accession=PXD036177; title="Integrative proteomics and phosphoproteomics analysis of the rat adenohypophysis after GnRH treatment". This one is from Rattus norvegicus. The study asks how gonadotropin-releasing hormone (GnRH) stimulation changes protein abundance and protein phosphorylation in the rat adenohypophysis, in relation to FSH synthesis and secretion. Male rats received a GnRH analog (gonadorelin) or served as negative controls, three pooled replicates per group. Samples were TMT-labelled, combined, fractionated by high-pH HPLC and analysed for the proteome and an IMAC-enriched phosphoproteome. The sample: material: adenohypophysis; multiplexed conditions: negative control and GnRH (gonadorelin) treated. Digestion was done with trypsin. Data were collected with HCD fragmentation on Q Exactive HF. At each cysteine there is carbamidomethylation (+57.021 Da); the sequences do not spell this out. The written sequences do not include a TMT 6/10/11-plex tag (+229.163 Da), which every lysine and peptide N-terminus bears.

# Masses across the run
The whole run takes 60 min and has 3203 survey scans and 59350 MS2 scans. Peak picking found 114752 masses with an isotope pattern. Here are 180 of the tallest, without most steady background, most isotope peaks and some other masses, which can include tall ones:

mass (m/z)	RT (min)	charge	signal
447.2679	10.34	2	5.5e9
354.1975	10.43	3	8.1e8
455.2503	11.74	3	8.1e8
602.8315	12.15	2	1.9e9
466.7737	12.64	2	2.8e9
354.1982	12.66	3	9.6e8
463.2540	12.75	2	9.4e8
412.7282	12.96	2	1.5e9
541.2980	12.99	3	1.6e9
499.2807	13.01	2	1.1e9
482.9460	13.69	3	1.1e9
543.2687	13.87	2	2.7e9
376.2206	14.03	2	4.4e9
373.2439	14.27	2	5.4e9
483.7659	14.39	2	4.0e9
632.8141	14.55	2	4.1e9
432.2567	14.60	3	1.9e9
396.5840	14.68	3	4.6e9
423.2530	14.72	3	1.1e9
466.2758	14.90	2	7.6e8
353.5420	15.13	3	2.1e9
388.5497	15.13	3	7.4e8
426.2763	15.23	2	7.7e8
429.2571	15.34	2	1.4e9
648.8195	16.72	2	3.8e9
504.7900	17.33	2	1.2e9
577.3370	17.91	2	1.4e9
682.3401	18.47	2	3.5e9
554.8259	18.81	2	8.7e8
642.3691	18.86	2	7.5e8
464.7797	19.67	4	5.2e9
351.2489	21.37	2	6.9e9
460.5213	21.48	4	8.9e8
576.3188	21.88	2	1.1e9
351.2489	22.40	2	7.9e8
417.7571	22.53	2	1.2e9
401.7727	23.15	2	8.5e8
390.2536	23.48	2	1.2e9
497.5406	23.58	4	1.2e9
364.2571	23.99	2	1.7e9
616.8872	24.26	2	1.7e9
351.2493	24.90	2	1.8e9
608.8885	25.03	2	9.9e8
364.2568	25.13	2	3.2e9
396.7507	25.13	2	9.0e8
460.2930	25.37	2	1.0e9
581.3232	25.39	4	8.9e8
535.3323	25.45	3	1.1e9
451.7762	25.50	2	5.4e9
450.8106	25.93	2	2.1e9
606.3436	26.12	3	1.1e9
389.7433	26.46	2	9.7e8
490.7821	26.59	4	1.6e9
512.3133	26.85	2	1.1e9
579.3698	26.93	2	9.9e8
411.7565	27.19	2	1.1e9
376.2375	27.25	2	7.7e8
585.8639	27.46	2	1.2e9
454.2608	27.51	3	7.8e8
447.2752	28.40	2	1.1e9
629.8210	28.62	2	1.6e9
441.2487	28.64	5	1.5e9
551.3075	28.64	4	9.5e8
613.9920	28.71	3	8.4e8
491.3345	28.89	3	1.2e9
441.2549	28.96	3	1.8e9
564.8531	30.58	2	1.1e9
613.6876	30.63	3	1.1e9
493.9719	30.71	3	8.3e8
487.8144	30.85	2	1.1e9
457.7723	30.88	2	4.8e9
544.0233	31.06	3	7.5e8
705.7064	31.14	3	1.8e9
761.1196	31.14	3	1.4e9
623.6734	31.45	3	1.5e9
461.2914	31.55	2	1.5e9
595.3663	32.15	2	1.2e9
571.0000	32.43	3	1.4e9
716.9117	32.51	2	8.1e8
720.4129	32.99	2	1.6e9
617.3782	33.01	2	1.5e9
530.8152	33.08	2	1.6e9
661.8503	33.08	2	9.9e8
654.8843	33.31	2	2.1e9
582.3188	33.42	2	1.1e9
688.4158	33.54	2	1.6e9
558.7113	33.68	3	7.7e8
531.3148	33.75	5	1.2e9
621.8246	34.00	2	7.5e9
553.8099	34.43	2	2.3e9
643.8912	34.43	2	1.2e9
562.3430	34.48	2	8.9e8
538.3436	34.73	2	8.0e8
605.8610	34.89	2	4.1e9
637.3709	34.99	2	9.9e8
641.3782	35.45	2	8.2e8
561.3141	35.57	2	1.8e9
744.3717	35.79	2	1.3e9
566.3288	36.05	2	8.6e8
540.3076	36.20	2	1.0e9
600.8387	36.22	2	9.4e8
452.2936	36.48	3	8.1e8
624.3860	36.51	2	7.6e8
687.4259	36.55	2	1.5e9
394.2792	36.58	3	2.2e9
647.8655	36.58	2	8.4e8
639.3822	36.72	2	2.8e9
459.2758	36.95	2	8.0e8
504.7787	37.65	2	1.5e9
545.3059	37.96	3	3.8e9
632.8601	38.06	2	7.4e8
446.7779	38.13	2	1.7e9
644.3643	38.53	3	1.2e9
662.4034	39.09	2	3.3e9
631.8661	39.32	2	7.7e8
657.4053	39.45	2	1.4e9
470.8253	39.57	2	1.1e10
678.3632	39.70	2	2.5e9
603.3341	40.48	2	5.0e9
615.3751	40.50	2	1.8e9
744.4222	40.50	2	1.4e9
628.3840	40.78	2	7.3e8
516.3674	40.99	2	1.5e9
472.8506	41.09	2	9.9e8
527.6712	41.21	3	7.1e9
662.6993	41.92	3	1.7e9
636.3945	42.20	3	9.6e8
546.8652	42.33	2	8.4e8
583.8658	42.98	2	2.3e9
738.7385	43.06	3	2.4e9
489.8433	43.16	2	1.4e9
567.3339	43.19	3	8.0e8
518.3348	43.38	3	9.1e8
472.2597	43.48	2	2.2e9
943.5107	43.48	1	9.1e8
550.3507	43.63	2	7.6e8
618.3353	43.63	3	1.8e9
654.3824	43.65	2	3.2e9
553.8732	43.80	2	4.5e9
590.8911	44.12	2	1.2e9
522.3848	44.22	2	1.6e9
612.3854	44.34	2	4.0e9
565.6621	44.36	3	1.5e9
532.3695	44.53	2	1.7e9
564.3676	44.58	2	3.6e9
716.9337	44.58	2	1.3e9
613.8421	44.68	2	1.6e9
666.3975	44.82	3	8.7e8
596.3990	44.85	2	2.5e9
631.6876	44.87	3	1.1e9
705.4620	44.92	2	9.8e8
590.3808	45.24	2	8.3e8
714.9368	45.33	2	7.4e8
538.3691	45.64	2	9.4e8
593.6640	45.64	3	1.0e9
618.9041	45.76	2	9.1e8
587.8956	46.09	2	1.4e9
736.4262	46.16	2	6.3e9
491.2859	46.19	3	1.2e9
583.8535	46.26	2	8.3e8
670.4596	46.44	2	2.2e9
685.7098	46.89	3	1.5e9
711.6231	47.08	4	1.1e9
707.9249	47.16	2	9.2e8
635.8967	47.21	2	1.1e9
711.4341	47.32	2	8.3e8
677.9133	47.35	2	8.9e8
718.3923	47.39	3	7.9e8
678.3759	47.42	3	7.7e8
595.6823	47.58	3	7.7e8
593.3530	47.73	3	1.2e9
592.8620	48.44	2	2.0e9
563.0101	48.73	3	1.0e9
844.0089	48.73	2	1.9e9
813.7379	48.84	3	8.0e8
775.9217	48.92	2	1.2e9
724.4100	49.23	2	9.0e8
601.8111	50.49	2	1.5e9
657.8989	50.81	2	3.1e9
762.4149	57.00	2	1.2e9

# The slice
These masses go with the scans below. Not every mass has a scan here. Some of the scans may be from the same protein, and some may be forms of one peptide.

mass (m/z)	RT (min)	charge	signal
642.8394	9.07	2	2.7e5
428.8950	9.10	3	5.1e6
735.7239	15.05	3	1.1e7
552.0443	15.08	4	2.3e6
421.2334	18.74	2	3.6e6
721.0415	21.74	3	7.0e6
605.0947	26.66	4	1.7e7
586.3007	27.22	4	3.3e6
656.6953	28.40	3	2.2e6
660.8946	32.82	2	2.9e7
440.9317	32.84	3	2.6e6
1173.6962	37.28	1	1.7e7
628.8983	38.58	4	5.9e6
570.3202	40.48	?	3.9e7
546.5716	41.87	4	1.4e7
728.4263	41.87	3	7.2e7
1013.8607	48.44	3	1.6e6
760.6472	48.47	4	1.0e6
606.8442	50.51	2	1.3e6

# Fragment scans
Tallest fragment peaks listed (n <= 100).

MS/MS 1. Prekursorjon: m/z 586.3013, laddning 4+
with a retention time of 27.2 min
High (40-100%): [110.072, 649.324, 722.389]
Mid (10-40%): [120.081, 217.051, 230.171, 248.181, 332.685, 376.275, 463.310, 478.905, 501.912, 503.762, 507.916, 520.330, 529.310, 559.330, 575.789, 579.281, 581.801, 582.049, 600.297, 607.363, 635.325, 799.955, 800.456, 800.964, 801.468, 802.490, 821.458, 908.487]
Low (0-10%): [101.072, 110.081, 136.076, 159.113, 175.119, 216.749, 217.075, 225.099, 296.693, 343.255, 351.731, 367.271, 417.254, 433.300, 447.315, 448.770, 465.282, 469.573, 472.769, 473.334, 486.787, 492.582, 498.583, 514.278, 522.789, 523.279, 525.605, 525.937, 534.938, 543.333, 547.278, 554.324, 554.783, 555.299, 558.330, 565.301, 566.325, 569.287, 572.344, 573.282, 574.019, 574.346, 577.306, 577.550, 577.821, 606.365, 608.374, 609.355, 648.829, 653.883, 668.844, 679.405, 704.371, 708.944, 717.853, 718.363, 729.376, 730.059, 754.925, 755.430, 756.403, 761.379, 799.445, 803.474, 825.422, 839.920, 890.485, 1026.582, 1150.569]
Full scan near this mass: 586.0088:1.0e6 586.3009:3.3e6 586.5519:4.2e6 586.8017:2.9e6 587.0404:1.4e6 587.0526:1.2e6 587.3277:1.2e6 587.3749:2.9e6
Fragment assignments: 376.275 (y1), 463.310 (y2), 520.330 (y3), 607.363 (y4), 722.389 (y5), 821.458 (y6), 908.487 (y7), 523.279 (y8^2), 668.844 (y11^2), 839.920 (y15^2), 332.685 (b3^2), 503.762 (b7^2), 547.278 (b8^2), 1150.569 (b9), 575.789 (b9^2), 649.324 (b10^2), 717.853 (b11^2), 478.905 (b11^3), 507.916 (b12^3), 579.281 (b14^3), 890.485 (y7-H2O), 514.278 (y8-H2O^2), 581.801 (p-H2O^4), 582.049 (p-NH3^4), 225.099 (int. HS), 110.072 (H immonium), 120.081 (F immonium), 136.076 (Y immonium), 230.171 (tag ion)
Suggested sequence: RYDGGLDSGFHSVDSGSK (secure)
Source protein: Leucine rich repeats and calponin homology domain containing 4 (Sap25, A0A8I6AJ79)

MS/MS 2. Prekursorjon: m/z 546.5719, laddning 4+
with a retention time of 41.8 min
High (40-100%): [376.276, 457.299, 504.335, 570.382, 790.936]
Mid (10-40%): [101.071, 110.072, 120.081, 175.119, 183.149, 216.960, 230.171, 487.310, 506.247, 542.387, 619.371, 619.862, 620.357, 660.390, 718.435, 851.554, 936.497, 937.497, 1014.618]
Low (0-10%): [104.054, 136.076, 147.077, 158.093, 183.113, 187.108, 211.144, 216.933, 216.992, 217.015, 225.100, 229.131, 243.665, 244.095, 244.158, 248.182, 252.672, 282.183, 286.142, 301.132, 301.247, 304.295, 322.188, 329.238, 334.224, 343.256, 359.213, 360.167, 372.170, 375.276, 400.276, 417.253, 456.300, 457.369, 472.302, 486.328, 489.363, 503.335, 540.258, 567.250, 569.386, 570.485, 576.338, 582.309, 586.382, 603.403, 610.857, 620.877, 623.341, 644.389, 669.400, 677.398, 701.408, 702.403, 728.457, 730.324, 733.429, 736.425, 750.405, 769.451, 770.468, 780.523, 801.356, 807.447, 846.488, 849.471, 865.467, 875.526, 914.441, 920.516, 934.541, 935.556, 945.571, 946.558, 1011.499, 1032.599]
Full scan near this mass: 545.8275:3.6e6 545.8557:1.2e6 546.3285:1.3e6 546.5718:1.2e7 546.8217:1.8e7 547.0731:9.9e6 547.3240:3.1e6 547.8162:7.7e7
Fragment assignments: 376.276 (y1), 504.335 (y2), 252.672 (y2^2), 603.403 (y3), 718.435 (y4), 846.488 (y5), 945.571 (y6), 1032.599 (y7), 807.447 (y12^2), 329.238 (b1), 400.276 (b2), 457.299 (b3), 570.382 (b4), 780.523 (b6), 851.554 (b7), 1014.618 (b8), 576.338 (b9^2), 619.862 (b10^2), 669.400 (b11^2), 733.429 (b12^2), 790.936 (b13^2), 486.328 (y2-H2O), 487.310 (y2-NH3), 244.158 (y2-NH3^2), 586.382 (y3-NH3), 701.408 (y4-NH3), 750.405 (y11-NH3^2), 610.857 (b10-H2O^2), 660.390 (b11-H2O^2), 301.247 (a1), 542.387 (a4), 183.149 (int. IP-CO), 187.108 (int. SV), 211.144 (int. IP), 225.100 (int. HS), 244.095 (int. QD), 282.183 (int. PLA), 301.132 (int. YH), 372.170 (int. AYH), 101.071 (Q immonium), 110.072 (H immonium), 136.076 (Y immonium), 230.171 (tag ion)
Suggested sequence: VAGIPLAYHSVQDVQK (secure)
Source protein: ADP-ribosylhydrolase ARH3 (Adprs, F7FP45)

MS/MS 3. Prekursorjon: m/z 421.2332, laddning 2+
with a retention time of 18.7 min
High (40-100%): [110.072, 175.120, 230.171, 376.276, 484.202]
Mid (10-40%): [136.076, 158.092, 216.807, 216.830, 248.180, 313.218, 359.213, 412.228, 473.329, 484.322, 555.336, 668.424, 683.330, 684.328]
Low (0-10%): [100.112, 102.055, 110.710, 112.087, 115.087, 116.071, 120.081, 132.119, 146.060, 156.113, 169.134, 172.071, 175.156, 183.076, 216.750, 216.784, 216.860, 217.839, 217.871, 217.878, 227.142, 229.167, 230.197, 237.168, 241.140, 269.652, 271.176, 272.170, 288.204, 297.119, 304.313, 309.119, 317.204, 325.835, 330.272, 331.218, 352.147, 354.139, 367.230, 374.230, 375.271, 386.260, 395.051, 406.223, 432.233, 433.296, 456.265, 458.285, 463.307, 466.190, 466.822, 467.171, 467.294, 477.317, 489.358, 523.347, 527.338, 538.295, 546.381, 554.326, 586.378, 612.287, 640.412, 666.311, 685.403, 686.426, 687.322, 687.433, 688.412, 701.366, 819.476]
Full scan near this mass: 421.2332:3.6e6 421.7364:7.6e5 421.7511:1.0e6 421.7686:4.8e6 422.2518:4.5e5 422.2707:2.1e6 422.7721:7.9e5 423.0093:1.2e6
Fragment assignments: none made
Suggested sequence: no reliable match

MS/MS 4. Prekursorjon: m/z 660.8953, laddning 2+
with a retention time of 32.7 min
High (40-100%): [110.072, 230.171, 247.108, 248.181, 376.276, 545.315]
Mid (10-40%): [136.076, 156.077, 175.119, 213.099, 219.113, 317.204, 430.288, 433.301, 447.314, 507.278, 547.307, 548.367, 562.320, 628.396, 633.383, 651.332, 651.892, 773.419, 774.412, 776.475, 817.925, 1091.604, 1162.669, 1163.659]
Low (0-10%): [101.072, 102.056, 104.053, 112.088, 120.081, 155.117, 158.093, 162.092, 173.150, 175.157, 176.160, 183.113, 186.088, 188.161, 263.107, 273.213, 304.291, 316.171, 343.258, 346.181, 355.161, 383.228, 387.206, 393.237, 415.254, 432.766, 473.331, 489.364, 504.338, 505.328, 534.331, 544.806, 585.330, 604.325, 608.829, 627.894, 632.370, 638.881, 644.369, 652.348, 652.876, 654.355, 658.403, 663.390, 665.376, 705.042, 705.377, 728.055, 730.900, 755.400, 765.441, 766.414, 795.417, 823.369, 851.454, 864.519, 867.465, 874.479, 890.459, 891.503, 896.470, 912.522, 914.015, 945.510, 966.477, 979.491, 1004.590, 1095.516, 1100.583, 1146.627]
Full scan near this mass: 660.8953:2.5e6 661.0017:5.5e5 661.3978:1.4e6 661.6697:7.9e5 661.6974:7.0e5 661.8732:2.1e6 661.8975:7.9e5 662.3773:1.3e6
Fragment assignments: 376.276 (y1), 447.314 (y2), 548.367 (y3), 663.390 (y4), 776.475 (y5), 891.503 (y6), 1004.590 (y7), 317.204 (b1), 430.288 (b2), 545.315 (b3), 658.403 (b4), 773.419 (b5), 874.479 (b6), 945.510 (b7), 651.892 (p-H2O^2), 230.171 (tag ion)
Suggested sequence: SLDIDTAK (secure)
Source protein: DCN1-like protein 5 (Dcun1d5, Q5PPL2)

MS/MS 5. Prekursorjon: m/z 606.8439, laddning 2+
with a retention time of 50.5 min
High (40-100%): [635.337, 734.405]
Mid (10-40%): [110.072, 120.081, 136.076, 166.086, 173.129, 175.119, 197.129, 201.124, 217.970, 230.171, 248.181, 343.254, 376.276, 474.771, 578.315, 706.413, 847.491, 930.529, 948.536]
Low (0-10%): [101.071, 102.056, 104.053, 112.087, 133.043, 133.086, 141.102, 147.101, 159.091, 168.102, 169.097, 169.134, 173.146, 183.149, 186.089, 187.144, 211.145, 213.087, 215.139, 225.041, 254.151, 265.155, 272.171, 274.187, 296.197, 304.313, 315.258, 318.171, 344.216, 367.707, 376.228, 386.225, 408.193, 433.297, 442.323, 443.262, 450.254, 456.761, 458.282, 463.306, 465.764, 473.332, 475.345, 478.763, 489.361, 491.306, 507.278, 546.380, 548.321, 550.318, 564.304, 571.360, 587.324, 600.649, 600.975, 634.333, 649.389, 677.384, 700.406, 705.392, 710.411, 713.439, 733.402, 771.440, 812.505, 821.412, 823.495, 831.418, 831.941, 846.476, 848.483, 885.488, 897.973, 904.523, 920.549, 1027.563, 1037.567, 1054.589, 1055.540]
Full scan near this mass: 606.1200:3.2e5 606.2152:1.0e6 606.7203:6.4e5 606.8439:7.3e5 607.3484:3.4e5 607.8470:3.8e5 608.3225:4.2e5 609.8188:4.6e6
Fragment assignments: 166.086 (y1), 265.155 (y2), 706.413 (y7), 450.254 (b2), 507.278 (b3), 578.315 (b4), 635.337 (b5), 734.405 (b6), 847.491 (b7), 948.536 (b8), 930.529 (b8-H2O), 550.318 (a4), 173.129 (int. TV-CO), 186.089 (int. GAG), 187.144 (int. IT-CO), 197.129 (int. IT-H2O), 201.124 (int. TV), 215.139 (int. IT), 120.081 (F immonium), 136.076 (Y immonium), 230.171 (tag ion)
Suggested sequence: GYGAGVITVF (secure)
Source protein: ADP-ribosylhydrolase ARH3 (Adprs, F7FP45)

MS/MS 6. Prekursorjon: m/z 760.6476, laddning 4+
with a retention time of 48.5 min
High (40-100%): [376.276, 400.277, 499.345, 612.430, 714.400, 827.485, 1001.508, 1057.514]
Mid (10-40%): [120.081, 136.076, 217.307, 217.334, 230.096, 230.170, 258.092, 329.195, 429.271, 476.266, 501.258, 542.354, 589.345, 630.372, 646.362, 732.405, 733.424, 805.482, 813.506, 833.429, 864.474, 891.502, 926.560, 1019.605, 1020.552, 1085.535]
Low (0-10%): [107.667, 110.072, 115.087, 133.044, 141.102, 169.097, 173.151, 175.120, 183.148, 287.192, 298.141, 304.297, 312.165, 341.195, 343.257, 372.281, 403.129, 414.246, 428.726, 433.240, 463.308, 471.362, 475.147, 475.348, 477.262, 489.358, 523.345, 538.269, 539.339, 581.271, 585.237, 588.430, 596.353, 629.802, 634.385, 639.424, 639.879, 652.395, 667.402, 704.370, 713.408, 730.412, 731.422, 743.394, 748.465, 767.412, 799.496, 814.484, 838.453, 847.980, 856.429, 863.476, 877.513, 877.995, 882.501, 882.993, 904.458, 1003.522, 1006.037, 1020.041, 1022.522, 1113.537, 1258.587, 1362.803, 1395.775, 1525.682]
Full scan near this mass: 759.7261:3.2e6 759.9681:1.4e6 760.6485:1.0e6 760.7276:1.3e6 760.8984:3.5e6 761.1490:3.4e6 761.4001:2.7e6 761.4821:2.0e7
Fragment assignments: 175.120 (y1), 329.195 (y3), 476.266 (y4), 589.345 (y5), 704.370 (y6), 833.429 (y7), 904.458 (y8), 1001.508 (y9), 501.258 (y9^2), 581.271 (y10^2), 1258.587 (y11), 629.802 (y11^2), 1057.514 (y19^2), 287.192 (b1), 429.271 (b3), 542.354 (b4), 714.400 (b6), 827.485 (b7), 926.560 (b8), 847.980 (b15^2), 891.502 (b16^2), 1020.041 (b18^2), 312.165 (y3-NH3), 882.501 (b16-H2O^2), 882.993 (b16-NH3^2), 799.496 (a7), 298.141 (int. PAE), 341.195 (int. PSR), 120.081 (F immonium), 133.044 (C(cam) immonium), 230.170 (tag ion)
Suggested sequence: GAALGDLVPSRPPSFSPCPAEDLFPGR (secure)
Source protein: Leucine rich repeats and calponin homology domain containing 4 (Sap25, A0A8I6AJ79)

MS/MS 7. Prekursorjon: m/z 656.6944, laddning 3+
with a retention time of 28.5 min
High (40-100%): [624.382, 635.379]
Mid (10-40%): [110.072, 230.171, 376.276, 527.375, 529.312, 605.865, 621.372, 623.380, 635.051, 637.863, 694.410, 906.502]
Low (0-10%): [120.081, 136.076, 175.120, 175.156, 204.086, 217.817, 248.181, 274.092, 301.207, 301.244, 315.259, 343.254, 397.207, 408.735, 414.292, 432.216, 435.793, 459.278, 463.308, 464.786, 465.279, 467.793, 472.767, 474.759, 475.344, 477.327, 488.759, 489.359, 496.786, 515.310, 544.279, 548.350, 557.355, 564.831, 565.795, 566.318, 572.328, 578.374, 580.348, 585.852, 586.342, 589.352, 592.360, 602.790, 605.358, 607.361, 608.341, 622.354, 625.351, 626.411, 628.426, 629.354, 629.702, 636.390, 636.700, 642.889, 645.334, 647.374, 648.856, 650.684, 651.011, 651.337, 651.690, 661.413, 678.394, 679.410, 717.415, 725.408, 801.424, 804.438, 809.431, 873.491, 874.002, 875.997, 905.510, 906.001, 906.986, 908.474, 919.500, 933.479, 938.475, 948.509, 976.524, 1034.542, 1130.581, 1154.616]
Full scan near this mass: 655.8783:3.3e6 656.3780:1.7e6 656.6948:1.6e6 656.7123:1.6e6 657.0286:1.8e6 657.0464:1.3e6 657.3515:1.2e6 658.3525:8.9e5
Fragment assignments: 376.276 (y1), 477.327 (y2), 578.374 (y3), 725.408 (y4), 496.786 (y7^2), 432.216 (b5^2), 488.759 (b6^2), 1130.581 (b8), 565.795 (b8^2), 661.413 (y4-CH4SO), 464.786 (y7-CH4SO^2), 650.684 (p-H2O^3), 230.171 (tag ion)
Suggested sequence: RTCESLPGIM[Oxidation]TTK (probable)
Source protein: Plasmalemma vesicle-associated protein (Plvap, Q9WV78)

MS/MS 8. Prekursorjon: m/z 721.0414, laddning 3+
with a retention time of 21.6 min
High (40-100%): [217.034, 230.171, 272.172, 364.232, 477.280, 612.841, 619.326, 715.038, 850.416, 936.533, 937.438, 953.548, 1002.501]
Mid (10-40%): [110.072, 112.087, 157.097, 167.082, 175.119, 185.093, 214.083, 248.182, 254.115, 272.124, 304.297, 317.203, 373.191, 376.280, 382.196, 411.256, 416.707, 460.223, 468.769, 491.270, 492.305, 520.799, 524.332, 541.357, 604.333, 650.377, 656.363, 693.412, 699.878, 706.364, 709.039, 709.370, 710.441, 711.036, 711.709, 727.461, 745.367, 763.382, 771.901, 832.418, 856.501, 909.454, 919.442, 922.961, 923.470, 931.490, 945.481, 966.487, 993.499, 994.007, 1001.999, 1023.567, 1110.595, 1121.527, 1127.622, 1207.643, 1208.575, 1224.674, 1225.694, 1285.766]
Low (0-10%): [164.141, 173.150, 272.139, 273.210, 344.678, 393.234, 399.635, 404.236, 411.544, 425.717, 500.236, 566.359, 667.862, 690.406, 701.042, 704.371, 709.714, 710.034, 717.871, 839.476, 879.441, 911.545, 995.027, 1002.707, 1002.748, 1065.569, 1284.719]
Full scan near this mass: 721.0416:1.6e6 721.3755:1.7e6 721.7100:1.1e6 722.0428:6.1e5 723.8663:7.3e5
Fragment assignments: 175.119 (y1), 272.172 (y2), 541.357 (y4), 727.461 (y6), 364.232 (y6^2), 856.501 (y7), 953.548 (y8), 477.280 (y8^2), 520.799 (y9^2), 1127.622 (y10), 1224.674 (y11), 612.841 (y11^2), 656.363 (y12^2), 699.878 (y13^2), 771.901 (y15^2), 879.441 (y17^2), 922.961 (y18^2), 317.203 (b1), 404.236 (b2), 491.270 (b3), 619.326 (b4), 706.364 (b5), 763.382 (b6), 850.416 (b7), 937.438 (b8), 1121.527 (b10), 1208.575 (b11), 945.481 (b17^2), 994.007 (b18^2), 524.332 (y4-NH3), 710.441 (y6-NH3), 839.476 (y7-NH3), 936.533 (y8-NH3), 468.769 (y8-NH3^2), 1023.567 (y9-NH3), 1110.595 (y10-NH3), 1207.643 (y11-NH3), 604.333 (y11-NH3^2), 745.367 (b6-H2O), 919.442 (b8-H2O), 909.454 (a8), 715.038 (p-H2O^3), 157.097 (int. SP-CO), 167.082 (int. SP-H2O), 185.093 (int. SP), 254.115 (int. SSP-H2O), 272.124 (int. SSP), 112.087 (R-NH3 immonium), 230.171 (tag ion), 923.470 (y18^2+i)
Suggested sequence: SSSQSGSSPSSPESVLRPR (secure)
Source protein: Leucine rich repeats and calponin homology domain containing 4 (Sap25, A0A8I6AJ79)

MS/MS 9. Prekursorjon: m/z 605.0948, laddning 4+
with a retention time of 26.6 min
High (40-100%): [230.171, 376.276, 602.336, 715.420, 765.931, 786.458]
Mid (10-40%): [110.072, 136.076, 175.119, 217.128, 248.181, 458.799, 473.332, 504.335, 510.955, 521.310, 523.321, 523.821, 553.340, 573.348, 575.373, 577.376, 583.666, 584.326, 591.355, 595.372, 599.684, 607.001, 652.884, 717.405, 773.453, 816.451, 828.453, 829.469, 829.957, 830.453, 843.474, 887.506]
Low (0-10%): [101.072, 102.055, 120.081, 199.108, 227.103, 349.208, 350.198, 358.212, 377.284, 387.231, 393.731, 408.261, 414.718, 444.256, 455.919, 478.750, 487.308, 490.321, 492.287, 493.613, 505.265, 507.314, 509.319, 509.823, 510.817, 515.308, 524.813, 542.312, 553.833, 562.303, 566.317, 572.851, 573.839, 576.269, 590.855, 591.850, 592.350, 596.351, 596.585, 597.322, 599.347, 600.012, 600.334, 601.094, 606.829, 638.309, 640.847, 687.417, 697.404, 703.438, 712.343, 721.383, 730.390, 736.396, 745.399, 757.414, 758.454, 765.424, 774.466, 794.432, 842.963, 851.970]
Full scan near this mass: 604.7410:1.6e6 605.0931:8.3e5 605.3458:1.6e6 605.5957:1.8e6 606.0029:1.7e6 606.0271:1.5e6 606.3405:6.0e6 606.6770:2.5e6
Fragment assignments: none made
Suggested sequence: no reliable match

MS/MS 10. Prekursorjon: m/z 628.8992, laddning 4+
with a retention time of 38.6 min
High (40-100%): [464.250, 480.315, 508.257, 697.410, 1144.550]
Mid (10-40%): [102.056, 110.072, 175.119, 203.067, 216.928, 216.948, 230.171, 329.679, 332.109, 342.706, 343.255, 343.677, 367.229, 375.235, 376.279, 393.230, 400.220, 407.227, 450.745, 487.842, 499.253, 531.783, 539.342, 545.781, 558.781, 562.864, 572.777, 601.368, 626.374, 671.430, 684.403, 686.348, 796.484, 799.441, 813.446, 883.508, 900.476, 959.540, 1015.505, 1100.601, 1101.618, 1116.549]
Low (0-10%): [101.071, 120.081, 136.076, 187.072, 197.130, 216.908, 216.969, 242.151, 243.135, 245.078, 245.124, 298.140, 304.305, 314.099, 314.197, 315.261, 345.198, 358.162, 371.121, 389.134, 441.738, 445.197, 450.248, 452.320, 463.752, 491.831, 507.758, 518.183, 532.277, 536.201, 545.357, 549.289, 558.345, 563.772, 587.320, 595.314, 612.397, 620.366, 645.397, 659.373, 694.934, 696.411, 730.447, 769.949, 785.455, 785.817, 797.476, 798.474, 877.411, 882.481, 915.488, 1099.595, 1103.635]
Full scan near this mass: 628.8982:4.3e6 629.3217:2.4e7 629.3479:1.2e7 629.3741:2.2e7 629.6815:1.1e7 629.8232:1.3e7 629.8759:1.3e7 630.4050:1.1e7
Fragment assignments: 376.279 (y1), 452.320 (y4^2), 487.842 (y5^2), 545.357 (y6^2), 645.397 (y8^2), 694.934 (y9^2), 730.447 (y10^2), 491.831 (b6^2), 562.864 (b8^2), 612.397 (b9^2), 769.949 (b12^2), 601.368 (y7-NH3^2), 102.056 (E immonium), 230.171 (tag ion)
Suggested sequence: KAPGVAAAVAEDAGLKK (probable)
Source protein: DCN1-like protein 5 (Dcun1d5, Q5PPL2)

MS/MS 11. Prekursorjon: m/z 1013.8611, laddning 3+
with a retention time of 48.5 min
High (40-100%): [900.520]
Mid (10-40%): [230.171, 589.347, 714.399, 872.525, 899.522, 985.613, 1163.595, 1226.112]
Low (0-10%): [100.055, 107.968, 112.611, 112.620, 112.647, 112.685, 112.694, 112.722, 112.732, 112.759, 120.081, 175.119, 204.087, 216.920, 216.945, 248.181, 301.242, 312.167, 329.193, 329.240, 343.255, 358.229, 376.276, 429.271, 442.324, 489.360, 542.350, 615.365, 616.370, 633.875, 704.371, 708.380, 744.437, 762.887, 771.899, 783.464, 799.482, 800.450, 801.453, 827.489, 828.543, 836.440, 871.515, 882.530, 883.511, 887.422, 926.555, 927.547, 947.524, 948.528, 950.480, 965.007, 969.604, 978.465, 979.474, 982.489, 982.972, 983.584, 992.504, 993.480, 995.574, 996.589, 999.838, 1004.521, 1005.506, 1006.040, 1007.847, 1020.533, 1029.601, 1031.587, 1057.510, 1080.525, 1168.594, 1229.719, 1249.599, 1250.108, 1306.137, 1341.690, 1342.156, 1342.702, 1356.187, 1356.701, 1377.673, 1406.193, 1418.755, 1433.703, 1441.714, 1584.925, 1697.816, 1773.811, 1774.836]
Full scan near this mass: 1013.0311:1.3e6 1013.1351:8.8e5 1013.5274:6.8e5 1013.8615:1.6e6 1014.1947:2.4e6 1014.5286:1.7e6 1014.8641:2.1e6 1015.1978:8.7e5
Same neutral mass as scan 6, at another charge and at about the same time. The peaks in common include scan 6's b6, b7, b8, y1, y3, y5, y6 and y19^2.
Fragment assignments: 175.119 (y1), 329.193 (y3), 589.347 (y5), 704.371 (y6), 1773.811 (y16), 887.422 (y16^2), 1057.510 (y19^2), 1163.595 (y21^2), 1249.599 (y23^2), 1306.137 (y24^2), 1341.690 (y25^2), 358.229 (b2), 429.271 (b3), 542.350 (b4), 714.399 (b6), 827.489 (b7), 926.555 (b8), 633.875 (b11^2), 1168.594 (b21^2), 1226.112 (b22^2), 1356.187 (b24^2), 312.167 (y3-NH3), 1007.847 (p-H2O^3), 120.081 (F immonium), 230.171 (tag ion), 1250.108 (y23^2+i)
Suggested sequence: GAALGDLVPSRPPSFSPCPAEDLFPGR (probable)
Source protein: Leucine rich repeats and calponin homology domain containing 4 (Sap25, A0A8I6AJ79)

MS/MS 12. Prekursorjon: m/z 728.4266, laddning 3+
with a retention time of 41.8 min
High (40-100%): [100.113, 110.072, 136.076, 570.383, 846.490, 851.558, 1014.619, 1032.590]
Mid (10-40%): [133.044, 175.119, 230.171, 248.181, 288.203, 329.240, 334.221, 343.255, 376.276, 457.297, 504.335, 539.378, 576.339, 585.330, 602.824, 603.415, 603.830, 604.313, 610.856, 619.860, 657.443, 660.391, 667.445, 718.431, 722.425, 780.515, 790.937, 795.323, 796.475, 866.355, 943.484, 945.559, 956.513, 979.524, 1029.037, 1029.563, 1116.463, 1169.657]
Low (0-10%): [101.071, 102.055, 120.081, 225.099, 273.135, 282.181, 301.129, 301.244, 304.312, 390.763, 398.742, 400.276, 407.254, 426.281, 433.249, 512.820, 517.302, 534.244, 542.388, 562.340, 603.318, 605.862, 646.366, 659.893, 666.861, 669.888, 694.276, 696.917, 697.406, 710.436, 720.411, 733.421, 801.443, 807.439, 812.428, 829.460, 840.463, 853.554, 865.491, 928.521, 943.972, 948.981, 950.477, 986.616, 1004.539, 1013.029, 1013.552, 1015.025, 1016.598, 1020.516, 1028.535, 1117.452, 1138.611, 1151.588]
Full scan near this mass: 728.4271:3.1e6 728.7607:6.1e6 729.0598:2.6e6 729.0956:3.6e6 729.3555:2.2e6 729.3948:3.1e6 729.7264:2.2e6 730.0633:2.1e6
Same neutral mass as scan 2, in a different charge state and at about the same time. Shared peaks include scan 2's b13^2, y1, y2, y4, y5, y6, y7 and y12^2.
Fragment assignments: 376.276 (y1), 504.335 (y2), 718.431 (y4), 846.490 (y5), 945.559 (y6), 1032.590 (y7), 1169.657 (y8), 585.330 (y8^2), 666.861 (y9^2), 807.439 (y12^2), 329.240 (b1), 400.276 (b2), 457.297 (b3), 570.383 (b4), 780.515 (b6), 851.558 (b7), 1014.619 (b8), 576.339 (b9^2), 619.860 (b10^2), 733.421 (b12^2), 790.937 (b13^2), 840.463 (b14^2), 829.460 (y5-NH3), 928.521 (y6-NH3), 610.856 (b10-H2O^2), 660.391 (b11-H2O^2), 301.244 (a1), 542.388 (a4), 722.425 (p-H2O^3), 225.099 (int. HS), 273.135 (int. YH-CO), 282.181 (int. PLA), 301.129 (int. YH), 101.071 (Q immonium), 110.072 (H immonium), 136.076 (Y immonium), 230.171 (tag ion)
Suggested sequence: VAGIPLAYHSVQDVQK (secure)
Source protein: ADP-ribosylhydrolase ARH3 (Adprs, F7FP45)
Apparently also in the isolation window: LPVQECLSYATCAQCR, charge 3, m/z 729.02; its peaks: 175.119 (y1), 534.244 (y4), 539.378 (b3), 694.276 (y5), 795.323 (y6), 796.475 (b5), 956.513 (b6), 1116.463 (y9)

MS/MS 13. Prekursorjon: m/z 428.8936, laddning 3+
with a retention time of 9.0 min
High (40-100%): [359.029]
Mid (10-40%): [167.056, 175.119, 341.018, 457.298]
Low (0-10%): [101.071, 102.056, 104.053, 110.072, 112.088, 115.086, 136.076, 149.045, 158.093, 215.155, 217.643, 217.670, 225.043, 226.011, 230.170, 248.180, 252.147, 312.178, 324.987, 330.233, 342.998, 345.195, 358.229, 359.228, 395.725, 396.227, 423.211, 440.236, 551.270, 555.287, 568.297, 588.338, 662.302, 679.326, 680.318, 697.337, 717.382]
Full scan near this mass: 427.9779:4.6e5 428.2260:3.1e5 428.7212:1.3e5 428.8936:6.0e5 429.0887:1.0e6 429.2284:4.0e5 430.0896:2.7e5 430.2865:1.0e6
Fragment assignments: 175.119 (y1), 312.178 (y2), 440.236 (y3), 568.297 (y4), 697.337 (y5), 358.229 (b1), 457.298 (b2), 588.338 (b3), 717.382 (b4), 158.093 (y1-NH3), 551.270 (y4-NH3), 679.326 (y5-H2O), 680.318 (y5-NH3), 330.233 (a1), 101.071 (Q immonium), 102.056 (E immonium), 104.053 (M immonium), 110.072 (H immonium), 112.088 (R-NH3 immonium), 230.170 (tag ion)
Suggested sequence: QVMEQQHR (secure)
Source protein: Ena/VASP-like protein (Evl, O08719)

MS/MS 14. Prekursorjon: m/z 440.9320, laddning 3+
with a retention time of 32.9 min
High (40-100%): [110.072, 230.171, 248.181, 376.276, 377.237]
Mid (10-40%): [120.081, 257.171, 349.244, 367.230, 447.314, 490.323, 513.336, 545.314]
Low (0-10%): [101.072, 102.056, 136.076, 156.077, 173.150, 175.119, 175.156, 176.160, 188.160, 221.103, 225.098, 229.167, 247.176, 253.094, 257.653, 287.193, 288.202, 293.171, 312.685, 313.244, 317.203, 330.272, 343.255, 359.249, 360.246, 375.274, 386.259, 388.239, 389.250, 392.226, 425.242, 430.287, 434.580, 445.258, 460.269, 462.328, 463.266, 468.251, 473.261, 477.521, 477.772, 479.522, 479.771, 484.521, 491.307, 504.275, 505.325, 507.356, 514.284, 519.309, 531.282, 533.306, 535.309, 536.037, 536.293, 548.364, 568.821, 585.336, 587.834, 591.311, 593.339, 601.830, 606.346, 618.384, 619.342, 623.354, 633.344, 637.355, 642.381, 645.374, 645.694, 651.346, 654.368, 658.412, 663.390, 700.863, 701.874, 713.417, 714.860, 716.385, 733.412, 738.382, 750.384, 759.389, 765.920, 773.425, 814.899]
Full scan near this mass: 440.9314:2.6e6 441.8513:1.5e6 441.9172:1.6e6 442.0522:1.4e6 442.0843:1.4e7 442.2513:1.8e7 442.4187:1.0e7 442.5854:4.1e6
The same neutral mass as scan 4, at another charge and at about the same time. Recurring here: that scan's b1, b2, b3, b5, y1, y2, y3 and y4.
Fragment assignments: 376.276 (y1), 447.314 (y2), 548.364 (y3), 663.390 (y4), 317.203 (b1), 430.287 (b2), 545.314 (b3), 773.425 (b5), 359.249 (y1-NH3), 645.374 (y4-H2O), 230.171 (tag ion)
Suggested sequence: SLDIDTAK (secure)
Source protein: DCN1-like protein 5 (Dcun1d5, Q5PPL2)
Apparently also in the isolation window: HFAFSDTLR, charge 3, m/z 441.57; its peaks: 175.119 (y1), 288.202 (y2), 389.250 (y3), 504.275 (y4), 585.336 (b3), 591.311 (y5), 738.382 (y6)

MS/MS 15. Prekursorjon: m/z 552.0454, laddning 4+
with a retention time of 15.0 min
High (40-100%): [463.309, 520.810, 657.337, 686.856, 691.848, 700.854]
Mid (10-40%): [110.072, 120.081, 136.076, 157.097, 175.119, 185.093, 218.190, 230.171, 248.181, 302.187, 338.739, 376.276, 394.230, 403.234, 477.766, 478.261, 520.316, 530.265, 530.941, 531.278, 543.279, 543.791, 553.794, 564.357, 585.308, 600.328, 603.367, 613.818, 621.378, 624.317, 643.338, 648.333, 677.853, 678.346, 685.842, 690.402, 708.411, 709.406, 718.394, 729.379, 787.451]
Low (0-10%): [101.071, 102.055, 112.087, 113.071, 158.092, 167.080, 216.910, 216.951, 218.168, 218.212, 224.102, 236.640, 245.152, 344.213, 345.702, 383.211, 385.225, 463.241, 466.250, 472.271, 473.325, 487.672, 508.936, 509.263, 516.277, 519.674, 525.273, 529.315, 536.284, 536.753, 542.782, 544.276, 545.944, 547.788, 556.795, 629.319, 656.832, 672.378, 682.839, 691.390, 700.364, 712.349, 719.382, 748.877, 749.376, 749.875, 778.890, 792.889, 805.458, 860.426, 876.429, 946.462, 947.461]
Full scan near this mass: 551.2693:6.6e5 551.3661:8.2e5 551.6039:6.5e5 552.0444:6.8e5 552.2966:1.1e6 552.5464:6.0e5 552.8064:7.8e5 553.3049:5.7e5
Fragment assignments: 376.276 (y1), 463.309 (y2), 564.357 (y3), 621.378 (y4), 708.411 (y5), 805.458 (y6), 403.234 (y6^2), 477.766 (b6^2), 556.795 (b8^2), 585.308 (b9^2), 613.818 (b10^2), 657.337 (b11^2), 700.854 (b12^2), 749.376 (b13^2), 792.889 (b14^2), 603.367 (y4-H2O), 302.187 (y4-H2O^2), 690.402 (y5-H2O), 691.390 (y5-NH3), 345.702 (y5-H2O^2), 787.451 (y6-H2O), 394.230 (y6-H2O^2), 648.333 (b11-H2O^2), 691.848 (b12-H2O^2), 547.788 (p-NH3^4), 157.097 (int. SP-CO), 167.080 (int. SP-H2O), 185.093 (int. SP), 101.071 (Q immonium), 102.055 (E immonium), 112.087 (R-NH3 immonium), 230.171 (tag ion), 749.875 (b13^2+i)
Suggested sequence: VQRPEDASGGSSPSGTSK (secure)
Source protein: Ena/VASP-like protein (Evl, O08719)

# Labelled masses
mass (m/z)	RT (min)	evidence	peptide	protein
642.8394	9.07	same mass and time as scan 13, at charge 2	QVMEQQHR	Evl
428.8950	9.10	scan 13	QVMEQQHR	Evl
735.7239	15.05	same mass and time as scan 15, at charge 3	VQRPEDASGGSSPSGTSK	Evl
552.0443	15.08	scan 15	VQRPEDASGGSSPSGTSK	Evl
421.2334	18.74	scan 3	unlabelled	-
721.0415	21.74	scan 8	SSSQSGSSPSSPESVLRPR	Sap25
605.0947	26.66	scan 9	unlabelled	-
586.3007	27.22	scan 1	RYDGGLDSGFHSVDSGSK	Sap25
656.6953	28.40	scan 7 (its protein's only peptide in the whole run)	RTCESLPGIM[Oxidation]TTK	Plvap (rests on one peptide)
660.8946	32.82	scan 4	SLDIDTAK	Dcun1d5
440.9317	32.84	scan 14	SLDIDTAK	Dcun1d5
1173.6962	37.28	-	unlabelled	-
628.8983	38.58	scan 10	KAPGVAAAVAEDAGLKK	Dcun1d5
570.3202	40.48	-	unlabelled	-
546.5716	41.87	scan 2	VAGIPLAYHSVQDVQK	Adprs
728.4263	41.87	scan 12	VAGIPLAYHSVQDVQK	Adprs
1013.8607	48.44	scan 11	GAALGDLVPSRPPSFSPCPAEDLFPGR	Sap25
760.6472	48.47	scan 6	GAALGDLVPSRPPSFSPCPAEDLFPGR	Sap25
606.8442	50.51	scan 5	GYGAGVITVF	Adprs

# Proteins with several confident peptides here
- Scans 1, 6, 8 and 11: 3 peptides of Leucine rich repeats and calponin homology domain containing 4 (Sap25, A0A8I6AJ79). These scans cover residues 368-412 and 612-630 of its 784 residues.
- Scans 2, 5 and 12: 2 peptides of ADP-ribosylhydrolase ARH3 (Adprs, F7FP45). These scans cover residues 121-130 and 163-178 of its 370 residues.
- Scans 4, 10 and 14: 2 peptides of DCN1-like protein 5 (Dcun1d5, Q5PPL2). These scans cover residues 8-24 and 156-163 of its 237 residues.
- Scans 13 and 15: 2 peptides of Ena/VASP-like protein (Evl, O08719). These scans cover residues 146-153 and 239-256 of its 420 residues.